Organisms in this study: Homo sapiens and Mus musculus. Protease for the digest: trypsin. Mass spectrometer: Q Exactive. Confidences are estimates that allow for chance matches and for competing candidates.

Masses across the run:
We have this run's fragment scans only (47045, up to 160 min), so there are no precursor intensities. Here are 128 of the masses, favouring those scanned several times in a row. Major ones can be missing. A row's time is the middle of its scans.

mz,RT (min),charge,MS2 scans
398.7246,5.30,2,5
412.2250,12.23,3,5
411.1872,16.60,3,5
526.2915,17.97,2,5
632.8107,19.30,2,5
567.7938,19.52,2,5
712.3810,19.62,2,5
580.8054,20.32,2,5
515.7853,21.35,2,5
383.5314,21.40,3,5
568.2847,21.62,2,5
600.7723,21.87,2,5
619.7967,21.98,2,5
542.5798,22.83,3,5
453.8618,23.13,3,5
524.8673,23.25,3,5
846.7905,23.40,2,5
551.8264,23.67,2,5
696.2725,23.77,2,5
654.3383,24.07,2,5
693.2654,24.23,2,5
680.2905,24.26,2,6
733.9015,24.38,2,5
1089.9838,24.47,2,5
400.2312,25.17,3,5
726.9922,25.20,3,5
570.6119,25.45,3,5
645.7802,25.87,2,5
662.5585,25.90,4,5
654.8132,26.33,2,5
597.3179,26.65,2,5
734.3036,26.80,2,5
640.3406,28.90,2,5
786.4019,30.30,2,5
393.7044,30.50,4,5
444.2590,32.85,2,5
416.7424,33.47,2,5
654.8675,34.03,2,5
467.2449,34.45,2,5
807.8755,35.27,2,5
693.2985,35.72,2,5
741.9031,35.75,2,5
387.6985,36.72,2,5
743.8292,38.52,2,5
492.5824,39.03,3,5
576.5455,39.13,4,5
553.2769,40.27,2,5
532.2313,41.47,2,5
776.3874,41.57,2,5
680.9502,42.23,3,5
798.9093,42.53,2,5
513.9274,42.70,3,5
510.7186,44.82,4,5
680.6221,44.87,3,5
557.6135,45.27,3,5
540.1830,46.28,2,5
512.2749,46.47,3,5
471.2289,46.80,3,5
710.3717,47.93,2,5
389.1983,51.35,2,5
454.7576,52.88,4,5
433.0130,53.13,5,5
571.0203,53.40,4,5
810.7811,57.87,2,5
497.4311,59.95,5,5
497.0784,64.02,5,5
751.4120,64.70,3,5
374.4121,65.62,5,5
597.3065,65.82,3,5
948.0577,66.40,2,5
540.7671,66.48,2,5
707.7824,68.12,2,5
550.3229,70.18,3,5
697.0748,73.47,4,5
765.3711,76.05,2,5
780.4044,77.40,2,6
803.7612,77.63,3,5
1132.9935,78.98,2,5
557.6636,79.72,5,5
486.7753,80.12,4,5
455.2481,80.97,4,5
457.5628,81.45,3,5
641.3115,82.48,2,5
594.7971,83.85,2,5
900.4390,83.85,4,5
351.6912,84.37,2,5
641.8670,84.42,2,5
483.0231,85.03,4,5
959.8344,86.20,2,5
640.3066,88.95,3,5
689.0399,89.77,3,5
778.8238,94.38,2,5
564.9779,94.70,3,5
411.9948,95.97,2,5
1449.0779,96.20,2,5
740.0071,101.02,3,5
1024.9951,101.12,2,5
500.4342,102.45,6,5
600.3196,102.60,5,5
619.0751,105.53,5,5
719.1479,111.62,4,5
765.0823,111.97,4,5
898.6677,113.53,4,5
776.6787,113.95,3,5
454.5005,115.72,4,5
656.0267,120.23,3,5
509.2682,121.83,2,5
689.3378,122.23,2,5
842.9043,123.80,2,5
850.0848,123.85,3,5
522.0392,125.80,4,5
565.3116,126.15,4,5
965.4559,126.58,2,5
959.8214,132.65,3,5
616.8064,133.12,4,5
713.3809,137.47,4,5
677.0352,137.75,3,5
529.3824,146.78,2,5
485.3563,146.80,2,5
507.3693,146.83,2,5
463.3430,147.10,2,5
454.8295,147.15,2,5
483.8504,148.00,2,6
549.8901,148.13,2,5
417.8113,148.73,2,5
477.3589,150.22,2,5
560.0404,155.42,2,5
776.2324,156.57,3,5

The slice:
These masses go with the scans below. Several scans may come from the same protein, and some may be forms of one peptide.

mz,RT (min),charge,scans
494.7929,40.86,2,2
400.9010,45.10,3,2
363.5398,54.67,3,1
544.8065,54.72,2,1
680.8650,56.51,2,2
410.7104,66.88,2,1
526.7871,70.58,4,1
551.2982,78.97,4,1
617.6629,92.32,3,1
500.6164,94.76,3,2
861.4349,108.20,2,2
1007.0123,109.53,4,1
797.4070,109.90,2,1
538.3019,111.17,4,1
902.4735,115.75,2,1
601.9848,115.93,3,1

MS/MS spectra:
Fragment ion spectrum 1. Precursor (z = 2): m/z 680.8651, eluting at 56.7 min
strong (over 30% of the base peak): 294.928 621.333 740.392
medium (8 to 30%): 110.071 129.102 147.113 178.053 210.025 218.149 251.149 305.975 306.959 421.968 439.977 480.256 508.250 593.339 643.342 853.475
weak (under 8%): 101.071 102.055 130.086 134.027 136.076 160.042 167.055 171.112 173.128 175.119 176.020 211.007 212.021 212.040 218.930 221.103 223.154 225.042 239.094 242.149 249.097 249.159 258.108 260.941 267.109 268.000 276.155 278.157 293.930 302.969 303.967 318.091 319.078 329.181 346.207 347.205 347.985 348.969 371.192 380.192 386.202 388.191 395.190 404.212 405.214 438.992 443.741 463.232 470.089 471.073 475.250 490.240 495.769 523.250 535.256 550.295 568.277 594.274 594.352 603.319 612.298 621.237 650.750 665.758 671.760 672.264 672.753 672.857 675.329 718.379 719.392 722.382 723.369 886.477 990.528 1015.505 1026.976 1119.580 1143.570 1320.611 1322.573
What it could be:
- AGLEHLPPAEQAK	firm, 99%
Fragment ions:
* 101.071 = a2
* 102.055 = immonium E
* 110.071 = immonium H
* 129.102 = y1-H2O
* 130.086 = y1-NH3
* 147.113 = y1
* 171.112 = int GL
* 218.149 = y2
* 223.154 = int HL-CO
* 242.149 = b3
* 249.097 = int EH-H2O
* 251.149 = int HL
* 258.108 = int EQ
* 267.109 = int EH
* 329.181 = y3-NH3
* 346.207 = y3
* 371.192 = b4
* 380.192 = int LEH
* 395.190 = int PPAE
* 443.741 = b9^2
* 475.250 = y4
* 480.256 = a5
* 490.240 = b5-H2O
* 495.769 = y9^2
* 508.250 = b5
* 523.250 = int PPAEQ
* 593.339 = a6
* 603.319 = b6-H2O
* 621.333 = b6
* 643.342 = y6
* 718.379 = b7
* 722.382 = y7-H2O
* 723.369 = y7-NH3
* 740.392 = y7
* 853.475 = y8
* 886.477 = b9
* 990.528 = y9
* 1119.580 = y10
* 1143.570 = b11

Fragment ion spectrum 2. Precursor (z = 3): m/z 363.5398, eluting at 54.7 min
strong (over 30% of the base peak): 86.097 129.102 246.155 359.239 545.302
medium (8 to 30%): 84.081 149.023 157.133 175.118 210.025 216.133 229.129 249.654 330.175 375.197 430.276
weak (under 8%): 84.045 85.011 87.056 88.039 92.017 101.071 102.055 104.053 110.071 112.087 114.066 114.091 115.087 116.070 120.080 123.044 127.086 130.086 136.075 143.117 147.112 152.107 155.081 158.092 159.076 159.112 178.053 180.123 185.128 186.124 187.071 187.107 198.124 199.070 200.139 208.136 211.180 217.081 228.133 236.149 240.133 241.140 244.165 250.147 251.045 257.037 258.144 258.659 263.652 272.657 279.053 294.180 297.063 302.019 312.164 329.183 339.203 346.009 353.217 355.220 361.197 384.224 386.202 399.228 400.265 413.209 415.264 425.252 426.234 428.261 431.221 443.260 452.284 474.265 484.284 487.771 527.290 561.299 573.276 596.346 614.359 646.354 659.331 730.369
What it could be:
- SKNLTDAIAR	firm, 99%
Fragment ions:
* 84.081 = immonium K-NH3
* 86.097 = immonium L/I
* 87.056 = immonium N
* 88.039 = immonium D
* 112.087 = immonium R-NH3
* 157.133 = int AI-CO
* 158.092 = y1-NH3
* 159.076 = int DA-CO
* 175.118 = y1
* 180.123 = y3^2
* 185.128 = int AI
* 187.071 = int DA
* 198.124 = b2-H2O
* 199.070 = int TD-H2O
* 200.139 = int NL-CO
* 216.133 = b2
* 217.081 = int TD
* 228.133 = int NL
* 229.129 = y2-NH3
* 246.155 = y2
* 263.652 = b5-H2O^2
* 272.657 = b5^2
* 312.164 = b3-H2O
* 329.183 = int NLT
* 330.175 = b3
* 359.239 = y3
* 415.264 = a4
* 425.252 = b4-H2O
* 426.234 = b4-NH3
* 430.276 = y4
* 443.260 = b4
* 545.302 = y5
* 646.354 = y6
* 659.331 = b6
* 730.369 = b7
Likely also present: RISAVSVAER/3 at m/z 363.21, with y3 375.197, b4 428.261, y4 474.265, y5 561.299, b6 614.359

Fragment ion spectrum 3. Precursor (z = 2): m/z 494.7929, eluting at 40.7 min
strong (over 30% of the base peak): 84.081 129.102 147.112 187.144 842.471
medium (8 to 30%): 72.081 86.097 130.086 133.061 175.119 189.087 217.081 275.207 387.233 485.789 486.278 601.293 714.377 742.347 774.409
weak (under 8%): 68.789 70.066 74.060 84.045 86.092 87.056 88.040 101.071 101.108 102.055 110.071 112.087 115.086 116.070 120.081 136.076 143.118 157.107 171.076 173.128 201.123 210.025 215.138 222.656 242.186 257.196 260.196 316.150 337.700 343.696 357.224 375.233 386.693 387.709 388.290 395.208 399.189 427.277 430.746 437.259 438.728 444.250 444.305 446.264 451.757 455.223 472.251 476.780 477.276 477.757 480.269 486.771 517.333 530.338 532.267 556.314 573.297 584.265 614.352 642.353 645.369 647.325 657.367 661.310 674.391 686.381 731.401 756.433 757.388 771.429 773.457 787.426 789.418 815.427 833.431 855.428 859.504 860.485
What it could be:
- SIRDEIKK	firm, 99%
Fragment ions:
* 84.045 = immonium E-H2O
* 84.081 = immonium K-NH3
* 86.097 = immonium L/I
* 88.040 = immonium D
* 101.108 = immonium K
* 102.055 = immonium E
* 112.087 = immonium R-NH3
* 129.102 = y1-H2O
* 130.086 = y1-NH3
* 147.112 = y1
* 173.128 = a2
* 201.123 = b2
* 257.196 = y2-H2O
* 275.207 = y2
* 357.224 = b3
* 388.290 = y3
* 455.223 = b4-NH3
* 472.251 = b4
* 485.789 = precursor-H2O^2
* 486.278 = precursor-NH3^2
* 517.333 = y4
* 573.297 = a5
* 584.265 = b5-NH3
* 601.293 = b5
* 614.352 = y5-H2O
* 686.381 = a6
* 714.377 = b6
* 771.429 = y6-NH3
* 842.471 = b7

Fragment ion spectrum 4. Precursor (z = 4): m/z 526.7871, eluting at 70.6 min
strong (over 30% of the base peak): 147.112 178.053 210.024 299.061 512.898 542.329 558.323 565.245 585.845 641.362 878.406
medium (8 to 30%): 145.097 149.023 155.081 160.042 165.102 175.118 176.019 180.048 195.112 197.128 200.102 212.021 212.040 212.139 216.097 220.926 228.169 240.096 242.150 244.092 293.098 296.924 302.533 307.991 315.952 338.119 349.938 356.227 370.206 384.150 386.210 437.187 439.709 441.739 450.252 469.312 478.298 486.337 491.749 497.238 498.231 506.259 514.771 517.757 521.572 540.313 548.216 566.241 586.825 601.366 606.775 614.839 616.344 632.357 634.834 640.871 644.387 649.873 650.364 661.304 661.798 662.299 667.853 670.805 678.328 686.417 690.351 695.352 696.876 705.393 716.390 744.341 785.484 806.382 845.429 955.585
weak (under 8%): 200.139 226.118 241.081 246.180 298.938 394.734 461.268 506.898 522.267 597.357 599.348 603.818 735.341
What it could be:
- VSKISLVDLAGSERADSTGAK	fair, 80%
Fragment ions:
* 147.112 = y1
* 200.139 = y2-H2O
* 478.298 = b9^2
* 542.329 = b11^2
* 585.845 = b12^2
* 641.362 = b13-H2O^2
* 650.364 = b13^2
* 955.585 = b9

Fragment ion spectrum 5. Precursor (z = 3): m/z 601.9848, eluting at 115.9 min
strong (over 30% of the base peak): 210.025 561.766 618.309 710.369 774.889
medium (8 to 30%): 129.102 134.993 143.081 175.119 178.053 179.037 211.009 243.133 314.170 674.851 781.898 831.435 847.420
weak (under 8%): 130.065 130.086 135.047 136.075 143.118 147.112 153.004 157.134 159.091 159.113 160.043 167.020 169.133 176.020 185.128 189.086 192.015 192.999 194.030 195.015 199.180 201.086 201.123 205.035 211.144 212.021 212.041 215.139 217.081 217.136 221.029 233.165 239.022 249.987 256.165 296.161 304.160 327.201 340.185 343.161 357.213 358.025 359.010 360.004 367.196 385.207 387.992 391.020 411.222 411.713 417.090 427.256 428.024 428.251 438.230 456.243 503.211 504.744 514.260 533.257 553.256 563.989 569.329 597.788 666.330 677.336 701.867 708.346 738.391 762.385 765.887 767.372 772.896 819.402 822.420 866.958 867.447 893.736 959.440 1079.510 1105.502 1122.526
What it could be:
- AALEALLGGGEQAYRER	firm, 99%
Fragment ions:
* 136.075 = immonium Y
* 143.081 = b2
* 157.134 = int AL-CO
* 175.119 = y1
* 185.128 = int AL
* 201.086 = int EA
* 215.139 = int LE-CO
* 243.133 = int LE
* 256.165 = b3
* 296.161 = int ALE-H2O
* 304.160 = y2
* 314.170 = int ALE
* 357.213 = a4
* 367.196 = b4-H2O
* 385.207 = b4
* 411.713 = y6^2
* 427.256 = int LEAL
* 428.251 = a5
* 438.230 = b5-H2O
* 456.243 = b5
* 504.744 = y8^2
* 533.257 = y9^2
* 553.256 = y10-NH3^2
* 561.766 = y10^2
* 569.329 = b6
* 618.309 = y11^2
* 674.851 = y12^2
* 677.336 = y5-NH3
* 710.369 = y13^2
* 765.887 = y14-H2O^2
* 774.889 = y14^2
* 822.420 = y6
* 831.435 = y15^2
* 866.958 = y16^2
* 1105.502 = y10-NH3
* 1122.526 = y10

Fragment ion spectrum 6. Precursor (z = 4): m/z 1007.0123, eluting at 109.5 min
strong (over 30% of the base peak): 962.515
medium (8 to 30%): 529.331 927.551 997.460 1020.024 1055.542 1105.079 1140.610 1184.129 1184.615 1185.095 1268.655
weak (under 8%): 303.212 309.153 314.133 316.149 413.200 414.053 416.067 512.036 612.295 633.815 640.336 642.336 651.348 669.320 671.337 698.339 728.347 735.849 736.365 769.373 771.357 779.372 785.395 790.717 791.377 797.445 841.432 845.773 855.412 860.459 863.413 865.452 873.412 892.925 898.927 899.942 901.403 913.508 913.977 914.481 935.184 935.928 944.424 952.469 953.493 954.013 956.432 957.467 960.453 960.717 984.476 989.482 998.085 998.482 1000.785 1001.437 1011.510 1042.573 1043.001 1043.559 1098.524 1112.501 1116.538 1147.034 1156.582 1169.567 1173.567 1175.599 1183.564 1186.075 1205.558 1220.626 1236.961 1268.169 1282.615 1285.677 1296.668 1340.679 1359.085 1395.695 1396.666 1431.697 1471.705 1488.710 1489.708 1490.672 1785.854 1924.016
What it could be:
- SVEPSEVKQATSTSGPASAVADPPSTEKEIDPTSIPTAIK with an M+2 precursor	good, 90%
Fragment ions:
* 314.133 = int EPS
* 316.149 = b3
* 413.200 = b4
* 529.331 = y5
* 728.347 = b7
* 735.849 = b15-H2O^2
* 845.773 = y25^3
* 863.413 = b18-H2O^2
* 865.452 = y16^2
* 898.927 = b19-H2O^2
* 913.977 = y17^2
* 914.481 = y17^2 13C
* 927.551 = y9
* 953.493 = y18-H2O^2
* 954.013 = y18-NH3^2
* 957.467 = b20^2
* 962.515 = y18^2
* 984.476 = b21-NH3^2
* 1011.510 = y19-NH3^2
* 1020.024 = y19^2
* 1042.573 = y10
* 1055.542 = b10
* 1105.079 = y21^2
* 1140.610 = y22^2
* 1156.582 = b11
* 1175.599 = y23-NH3^2
* 1184.129 = y23^2
* 1268.169 = y25^2
* 1296.668 = y26^2
* 1431.697 = b14
* 1471.705 = b15-NH3
* 1488.710 = b15
* 1489.708 = b15 13C
* 1924.016 = y18

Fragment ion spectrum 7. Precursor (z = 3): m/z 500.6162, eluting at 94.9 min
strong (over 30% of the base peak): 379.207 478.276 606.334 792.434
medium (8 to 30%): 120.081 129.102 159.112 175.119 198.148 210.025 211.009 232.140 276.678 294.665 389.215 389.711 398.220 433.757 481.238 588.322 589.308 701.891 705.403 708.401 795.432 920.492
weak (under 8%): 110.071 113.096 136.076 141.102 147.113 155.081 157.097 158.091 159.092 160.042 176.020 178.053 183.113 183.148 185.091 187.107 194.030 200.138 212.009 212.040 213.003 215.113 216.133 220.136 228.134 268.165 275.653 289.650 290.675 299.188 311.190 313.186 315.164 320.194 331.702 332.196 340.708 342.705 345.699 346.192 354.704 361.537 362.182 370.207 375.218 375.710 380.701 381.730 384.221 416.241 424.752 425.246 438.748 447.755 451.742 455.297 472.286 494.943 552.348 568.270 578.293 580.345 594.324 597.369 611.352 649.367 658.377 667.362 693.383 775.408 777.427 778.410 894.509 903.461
What it could be:
- PSKGPLQSVQVFGR	firm, 99%
Fragment ions:
* 120.081 = immonium F
* 155.081 = int GP
* 157.097 = b3^2
* 158.091 = y1-NH3
* 159.112 = int SV-CO
* 175.119 = y1
* 185.091 = b2
* 187.107 = int SV
* 200.138 = int VQ-CO
* 215.113 = y2-NH3
* 216.133 = int SK
* 228.134 = int VQ
* 232.140 = y2
* 268.165 = int GPL
* 290.675 = b6^2
* 313.186 = b3
* 315.164 = int QSV
* 345.699 = b7-H2O^2
* 346.192 = b7-NH3^2
* 354.704 = b7^2
* 362.182 = y3-NH3
* 370.207 = b4
* 379.207 = y3
* 389.215 = b8-H2O^2
* 389.711 = b8-NH3^2
* 398.220 = b8^2
* 438.748 = b9-H2O^2
* 447.755 = b9^2
* 451.742 = y8-H2O^2
* 478.276 = y4
* 494.943 = precursor-NH3^3
* 552.348 = a6
* 580.345 = b6
* 589.308 = y5-NH3
* 594.324 = y11^2
* 606.334 = y5
* 649.367 = y12-H2O^2
* 658.377 = y12^2
* 693.383 = y13-NH3^2
* 701.891 = y13^2
* 705.403 = y6
* 708.401 = b7
* 775.408 = y7-NH3
* 777.427 = b8-H2O
* 778.410 = b8-NH3
* 792.434 = y7
* 795.432 = b8
* 894.509 = b9
* 903.461 = y8-NH3
* 920.492 = y8

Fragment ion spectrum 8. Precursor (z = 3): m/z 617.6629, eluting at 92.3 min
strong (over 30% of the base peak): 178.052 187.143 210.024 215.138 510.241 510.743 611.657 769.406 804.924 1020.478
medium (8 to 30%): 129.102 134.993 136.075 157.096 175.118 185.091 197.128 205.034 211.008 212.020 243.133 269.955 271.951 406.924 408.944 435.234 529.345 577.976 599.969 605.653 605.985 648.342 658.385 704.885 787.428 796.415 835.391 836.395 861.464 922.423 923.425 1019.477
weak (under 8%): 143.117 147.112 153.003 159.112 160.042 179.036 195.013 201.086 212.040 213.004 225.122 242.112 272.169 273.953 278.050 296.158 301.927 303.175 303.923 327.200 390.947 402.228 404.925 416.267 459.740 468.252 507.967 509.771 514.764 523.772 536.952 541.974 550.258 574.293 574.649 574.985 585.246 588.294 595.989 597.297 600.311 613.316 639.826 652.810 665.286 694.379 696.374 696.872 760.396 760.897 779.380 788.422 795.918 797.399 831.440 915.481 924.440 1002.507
What it could be:
- ELAELRHSQEELLQR	firm, 99%
Fragment ions:
* 175.118 = y1
* 215.138 = a2
* 225.122 = b2-H2O
* 243.133 = b2
* 296.158 = b3-H2O
* 303.175 = y2
* 459.740 = b8-H2O^2
* 523.772 = b9-H2O^2
* 529.345 = y4
* 536.952 = y13^3
* 574.649 = y14^3
* 574.985 = y14^3 13C
* 588.294 = b10-H2O^2
* 597.297 = b10^2
* 611.657 = precursor-H2O^3
* 639.826 = y10-NH3^2
* 648.342 = y10^2
* 652.810 = b11-H2O^2
* 658.385 = y5
* 694.379 = b6-H2O
* 696.374 = y11-NH3^2
* 696.872 = y11-NH3^2 13C
* 704.885 = y11^2
* 760.396 = y12-H2O^2
* 760.897 = y12-NH3^2
* 769.406 = y12^2
* 787.428 = y6
* 795.918 = y13-H2O^2
* 796.415 = y13-NH3^2
* 804.924 = y13^2
* 831.440 = b7-H2O
* 861.464 = y14^2
* 915.481 = y7

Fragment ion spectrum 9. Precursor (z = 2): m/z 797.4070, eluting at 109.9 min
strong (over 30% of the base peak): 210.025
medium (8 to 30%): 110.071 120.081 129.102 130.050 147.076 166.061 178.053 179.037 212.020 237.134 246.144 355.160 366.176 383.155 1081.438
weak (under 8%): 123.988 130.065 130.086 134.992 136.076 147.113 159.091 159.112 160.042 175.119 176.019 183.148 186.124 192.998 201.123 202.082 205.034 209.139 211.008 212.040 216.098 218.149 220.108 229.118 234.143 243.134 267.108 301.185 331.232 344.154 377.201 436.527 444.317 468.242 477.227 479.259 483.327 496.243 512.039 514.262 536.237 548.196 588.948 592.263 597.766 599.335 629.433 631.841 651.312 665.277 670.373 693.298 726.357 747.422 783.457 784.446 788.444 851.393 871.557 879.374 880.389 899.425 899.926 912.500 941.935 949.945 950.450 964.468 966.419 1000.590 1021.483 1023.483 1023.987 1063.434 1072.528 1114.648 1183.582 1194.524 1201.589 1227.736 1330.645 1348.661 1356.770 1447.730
What it could be:
- VKEIEAIESDSFVQ	firm, 99%
Fragment ions:
* 120.081 = immonium F
* 130.050 = y1-NH3
* 147.076 = y1
* 229.118 = y2-NH3
* 246.144 = y2
* 599.335 = b5
* 665.277 = y6-NH3
* 670.373 = b6
* 783.457 = b7
* 912.500 = b8
* 1183.582 = b11-H2O
* 1201.589 = b11
* 1330.645 = b12-H2O
* 1348.661 = b12
* 1447.730 = b13

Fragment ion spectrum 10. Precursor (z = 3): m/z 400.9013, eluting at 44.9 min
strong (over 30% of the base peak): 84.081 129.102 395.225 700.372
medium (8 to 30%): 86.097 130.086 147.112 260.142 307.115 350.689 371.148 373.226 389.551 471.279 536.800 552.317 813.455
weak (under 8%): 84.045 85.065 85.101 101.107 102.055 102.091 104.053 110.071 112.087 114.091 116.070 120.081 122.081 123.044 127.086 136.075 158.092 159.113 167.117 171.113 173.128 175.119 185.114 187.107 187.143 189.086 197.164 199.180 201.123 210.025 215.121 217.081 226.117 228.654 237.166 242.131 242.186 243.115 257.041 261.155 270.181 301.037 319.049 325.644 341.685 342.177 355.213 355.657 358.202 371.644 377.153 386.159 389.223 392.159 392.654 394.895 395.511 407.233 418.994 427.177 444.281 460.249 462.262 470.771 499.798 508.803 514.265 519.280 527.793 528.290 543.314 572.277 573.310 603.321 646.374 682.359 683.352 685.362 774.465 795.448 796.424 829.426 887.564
What it could be:
- KMKLPGRENK	firm, 99%
Fragment ions:
* 84.045 = immonium E-H2O
* 84.081 = immonium K-NH3
* 86.097 = immonium L/I
* 101.107 = a1
* 102.055 = immonium E
* 104.053 = immonium M
* 112.087 = immonium R-NH3
* 129.102 = y1-H2O
* 130.086 = y1-NH3
* 147.112 = y1
* 242.131 = b2-H2O
* 243.115 = b2-NH3
* 260.142 = b2
* 261.155 = y2
* 341.685 = y6-H2O^2
* 342.177 = y6-NH3^2
* 350.689 = y6^2
* 358.202 = y9^3
* 373.226 = int MKL
* 394.895 = precursor-H2O^3
* 395.225 = precursor-NH3^3
* 407.233 = y7^2
* 462.262 = b8-NH3^2
* 470.771 = b8^2
* 471.279 = y8^2
* 519.280 = b9-NH3^2
* 527.793 = b9^2
* 528.290 = y4-H2O
* 536.800 = y9^2
* 603.321 = y5
* 682.359 = y6-H2O
* 700.372 = y6
* 795.448 = y7-H2O
* 796.424 = y7-NH3
* 813.455 = y7

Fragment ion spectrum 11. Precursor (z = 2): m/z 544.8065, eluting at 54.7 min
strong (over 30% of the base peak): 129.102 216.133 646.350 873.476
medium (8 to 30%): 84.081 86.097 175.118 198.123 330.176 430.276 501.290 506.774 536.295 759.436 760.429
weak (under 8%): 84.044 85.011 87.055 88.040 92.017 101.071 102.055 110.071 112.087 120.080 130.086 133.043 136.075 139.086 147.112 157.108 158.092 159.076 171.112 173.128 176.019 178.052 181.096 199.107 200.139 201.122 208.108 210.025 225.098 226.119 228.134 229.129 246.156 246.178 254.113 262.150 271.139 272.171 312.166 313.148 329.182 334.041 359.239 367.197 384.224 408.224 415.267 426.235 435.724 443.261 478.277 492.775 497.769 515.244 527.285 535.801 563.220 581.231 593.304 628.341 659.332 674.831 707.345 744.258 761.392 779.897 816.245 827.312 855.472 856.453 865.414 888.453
Same neutral mass as scan 2, in a different charge state and at about the same time. Shared peaks include that scan's b3, b4, b6, y1, y2, y3, y4 and y6.
What it could be:
- SKNLTDAIAR	firm, 99%
Fragment ions:
* 84.081 = immonium K-NH3
* 86.097 = immonium L/I
* 87.055 = immonium N
* 88.040 = immonium D
* 112.087 = immonium R-NH3
* 157.108 = y1-H2O
* 158.092 = y1-NH3
* 175.118 = y1
* 198.123 = b2-H2O
* 199.107 = b2-NH3
* 200.139 = int NL-CO
* 216.133 = b2
* 228.134 = int NL
* 229.129 = y2-NH3
* 246.156 = y2
* 312.166 = b3-H2O
* 313.148 = b3-NH3
* 329.182 = int NLT
* 330.176 = b3
* 359.239 = y3
* 415.267 = a4
* 426.235 = b4-NH3
* 430.276 = y4
* 443.261 = b4
* 492.775 = y9-NH3^2
* 501.290 = y9^2
* 527.285 = b5-NH3
* 535.801 = precursor-H2O^2
* 536.295 = precursor-NH3^2
* 628.341 = y6-H2O
* 646.350 = y6
* 659.332 = b6
* 759.436 = y7
* 855.472 = y8-H2O
* 856.453 = y8-NH3
* 873.476 = y8

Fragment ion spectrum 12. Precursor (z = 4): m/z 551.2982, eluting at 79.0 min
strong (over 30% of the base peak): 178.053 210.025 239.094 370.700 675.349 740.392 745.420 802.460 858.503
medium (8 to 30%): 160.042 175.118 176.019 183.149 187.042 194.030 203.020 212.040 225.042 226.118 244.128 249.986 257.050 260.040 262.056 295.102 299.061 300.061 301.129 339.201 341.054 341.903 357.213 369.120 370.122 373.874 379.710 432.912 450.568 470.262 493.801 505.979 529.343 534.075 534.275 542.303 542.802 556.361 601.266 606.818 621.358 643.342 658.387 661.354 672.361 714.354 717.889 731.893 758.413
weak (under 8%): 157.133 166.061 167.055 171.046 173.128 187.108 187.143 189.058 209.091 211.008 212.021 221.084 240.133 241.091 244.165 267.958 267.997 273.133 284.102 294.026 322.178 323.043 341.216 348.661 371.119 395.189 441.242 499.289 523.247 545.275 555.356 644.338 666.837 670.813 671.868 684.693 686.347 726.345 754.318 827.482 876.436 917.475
What it could be:
- RGESGNIKAGLEHLPPAEQAK	good, 90%
Fragment ions:
* 322.178 = y6^2
* 370.700 = y7^2
* 450.568 = b13^3
* 542.303 = b11^2
* 542.802 = b11^2 13C
* 601.266 = b6
* 606.818 = b12^2
* 643.342 = y6
* 666.837 = b13-NH3^2
* 671.868 = y13-H2O^2
* 672.361 = y13-NH3^2
* 675.349 = b13^2
* 714.354 = b7
* 731.893 = b14^2
* 740.392 = y7

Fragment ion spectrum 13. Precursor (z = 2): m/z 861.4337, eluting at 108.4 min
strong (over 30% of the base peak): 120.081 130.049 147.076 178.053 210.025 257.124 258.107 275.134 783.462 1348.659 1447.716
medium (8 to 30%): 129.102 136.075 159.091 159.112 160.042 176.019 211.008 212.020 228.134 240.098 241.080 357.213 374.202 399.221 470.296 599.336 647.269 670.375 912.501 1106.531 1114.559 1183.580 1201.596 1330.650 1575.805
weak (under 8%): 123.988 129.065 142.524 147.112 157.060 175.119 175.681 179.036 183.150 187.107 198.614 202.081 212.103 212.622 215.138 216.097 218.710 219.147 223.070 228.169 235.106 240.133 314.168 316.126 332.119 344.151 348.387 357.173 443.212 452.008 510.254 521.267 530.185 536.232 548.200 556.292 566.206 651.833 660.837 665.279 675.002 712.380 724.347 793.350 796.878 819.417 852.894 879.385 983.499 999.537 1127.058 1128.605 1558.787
Relative to scan 9, the neutral mass is about 128.05 Da heavier. Shared peaks include that scan's b5, b6, b7, b8, b11, b12, b13 and y1. Shifted by that mass: scan 9's y2 to 374.202 (y3 here).
What it could be:
- VKEIEAIESDSFVQQ	firm, 99%
Fragment ions:
* 120.081 = immonium F
* 129.065 = y1-H2O
* 130.049 = y1-NH3
* 147.076 = y1
* 228.134 = int VQ
* 228.169 = b2
* 235.106 = int SF
* 257.124 = y2-H2O
* 258.107 = y2-NH3
* 275.134 = y2
* 314.168 = int IEA
* 357.173 = y3-NH3
* 357.213 = b3
* 374.202 = y3
* 443.212 = int EIEA
* 470.296 = b4
* 521.267 = y4
* 599.336 = b5
* 670.375 = b6
* 783.462 = b7
* 793.350 = y7-NH3
* 912.501 = b8
* 999.537 = b9
* 1114.559 = b10
* 1183.580 = b11-H2O
* 1201.596 = b11
* 1330.650 = b12-H2O
* 1348.659 = b12
* 1447.716 = b13
* 1558.787 = b14-NH3
* 1575.805 = b14

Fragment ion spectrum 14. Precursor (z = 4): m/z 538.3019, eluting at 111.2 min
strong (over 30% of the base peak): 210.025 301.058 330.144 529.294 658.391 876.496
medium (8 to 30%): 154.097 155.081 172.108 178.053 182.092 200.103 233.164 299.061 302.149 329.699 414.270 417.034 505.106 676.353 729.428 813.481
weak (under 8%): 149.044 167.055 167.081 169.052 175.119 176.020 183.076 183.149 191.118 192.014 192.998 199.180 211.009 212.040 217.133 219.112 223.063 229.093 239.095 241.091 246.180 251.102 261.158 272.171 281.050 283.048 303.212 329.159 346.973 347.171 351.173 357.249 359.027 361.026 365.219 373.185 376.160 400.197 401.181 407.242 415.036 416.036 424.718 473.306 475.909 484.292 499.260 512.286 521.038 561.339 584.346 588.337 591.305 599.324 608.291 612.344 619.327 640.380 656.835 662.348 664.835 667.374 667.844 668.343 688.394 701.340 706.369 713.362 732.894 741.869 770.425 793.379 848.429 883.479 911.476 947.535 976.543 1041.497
What it could be: no peptide assigned

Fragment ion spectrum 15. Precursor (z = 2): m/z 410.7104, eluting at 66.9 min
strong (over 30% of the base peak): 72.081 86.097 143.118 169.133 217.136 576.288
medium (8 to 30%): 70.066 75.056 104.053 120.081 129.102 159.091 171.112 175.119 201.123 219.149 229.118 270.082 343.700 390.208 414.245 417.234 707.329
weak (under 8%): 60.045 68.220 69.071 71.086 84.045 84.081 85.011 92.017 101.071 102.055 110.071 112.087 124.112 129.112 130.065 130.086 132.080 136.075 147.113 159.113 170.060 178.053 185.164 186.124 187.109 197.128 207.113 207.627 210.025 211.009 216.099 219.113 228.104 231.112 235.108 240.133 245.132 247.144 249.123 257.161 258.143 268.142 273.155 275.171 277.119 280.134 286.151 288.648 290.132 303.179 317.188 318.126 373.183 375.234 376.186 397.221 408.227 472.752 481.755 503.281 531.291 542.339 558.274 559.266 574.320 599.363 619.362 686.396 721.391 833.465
What it could be: unassigned

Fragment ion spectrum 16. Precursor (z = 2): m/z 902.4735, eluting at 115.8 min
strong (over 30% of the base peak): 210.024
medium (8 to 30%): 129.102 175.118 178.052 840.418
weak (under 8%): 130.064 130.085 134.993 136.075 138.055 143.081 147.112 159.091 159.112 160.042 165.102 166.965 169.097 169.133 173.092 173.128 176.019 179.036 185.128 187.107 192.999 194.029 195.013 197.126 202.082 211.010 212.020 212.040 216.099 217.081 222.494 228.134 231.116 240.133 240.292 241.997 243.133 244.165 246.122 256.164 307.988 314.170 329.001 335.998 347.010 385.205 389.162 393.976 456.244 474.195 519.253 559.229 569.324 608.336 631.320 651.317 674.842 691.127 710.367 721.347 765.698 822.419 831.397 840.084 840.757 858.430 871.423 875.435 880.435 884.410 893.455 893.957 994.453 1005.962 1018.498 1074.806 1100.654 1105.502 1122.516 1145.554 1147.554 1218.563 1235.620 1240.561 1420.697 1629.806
Same neutral mass as scan 5, at another charge and at about the same time. The peaks in common include scan 5's b4, b5, b6, y1, y6, y10, y12^2 and y13^2.
What it could be:
- AALEALLGGGEQAYRER	firm, 99%
Fragment ions:
* 136.075 = immonium Y
* 143.081 = b2
* 175.118 = y1
* 256.164 = b3
* 385.205 = b4
* 456.244 = b5
* 569.324 = b6
* 674.842 = y12^2
* 710.367 = y13^2
* 822.419 = y6
* 858.430 = y16-NH3^2
* 893.455 = precursor-H2O^2
* 893.957 = precursor-NH3^2
* 1105.502 = y10-NH3
* 1122.516 = y10
* 1218.563 = y11-NH3
* 1235.620 = y11
* 1629.806 = b16

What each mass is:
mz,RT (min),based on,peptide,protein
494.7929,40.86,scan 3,SIRDEIKK,EDC4
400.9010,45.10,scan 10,KMKLPGRENK,RPL18
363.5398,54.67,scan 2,SKNLTDAIAR,EDC4
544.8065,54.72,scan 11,SKNLTDAIAR,EDC4
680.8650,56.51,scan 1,AGLEHLPPAEQAK,RSRC1
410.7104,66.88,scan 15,unknown,-
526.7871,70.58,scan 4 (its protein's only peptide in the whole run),VSKISLVDLAGSERADSTGAK (uncertain),"KIF1A (or a close relative), if the peptide is right (rests on one peptide)"
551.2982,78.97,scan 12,RGESGNIKAGLEHLPPAEQAK,RSRC1
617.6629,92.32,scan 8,ELAELRHSQEELLQR,EDC4
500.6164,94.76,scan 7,PSKGPLQSVQVFGR,RPS16
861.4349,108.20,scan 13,VKEIEAIESDSFVQQ,RSRC1
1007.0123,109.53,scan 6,SVEPSEVKQATSTSGPASAVADPPSTEKEIDPTSIPTAIK with an M+2 precursor,RSRC1
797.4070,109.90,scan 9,VKEIEAIESDSFVQ,RSRC1
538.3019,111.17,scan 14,unknown,-
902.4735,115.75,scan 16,AALEALLGGGEQAYRER,FAM83F
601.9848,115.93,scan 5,AALEALLGGGEQAYRER,FAM83F

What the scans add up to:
- Scans 1, 6, 9, 12 and 13: 5 peptides of Serine/Arginine-related protein 53 (RSRC1, Q96IZ7). These scans cover residues 164-184, 229-243 and 254-293 of its 334 residues.
- Scans 2, 3, 8 and 11: 3 peptides of Enhancer of mRNA-decapping protein 4 (EDC4, Q6P2E9). These scans cover residues 960-974, 1042-1049 and 1091-1100 of its 1401 residues.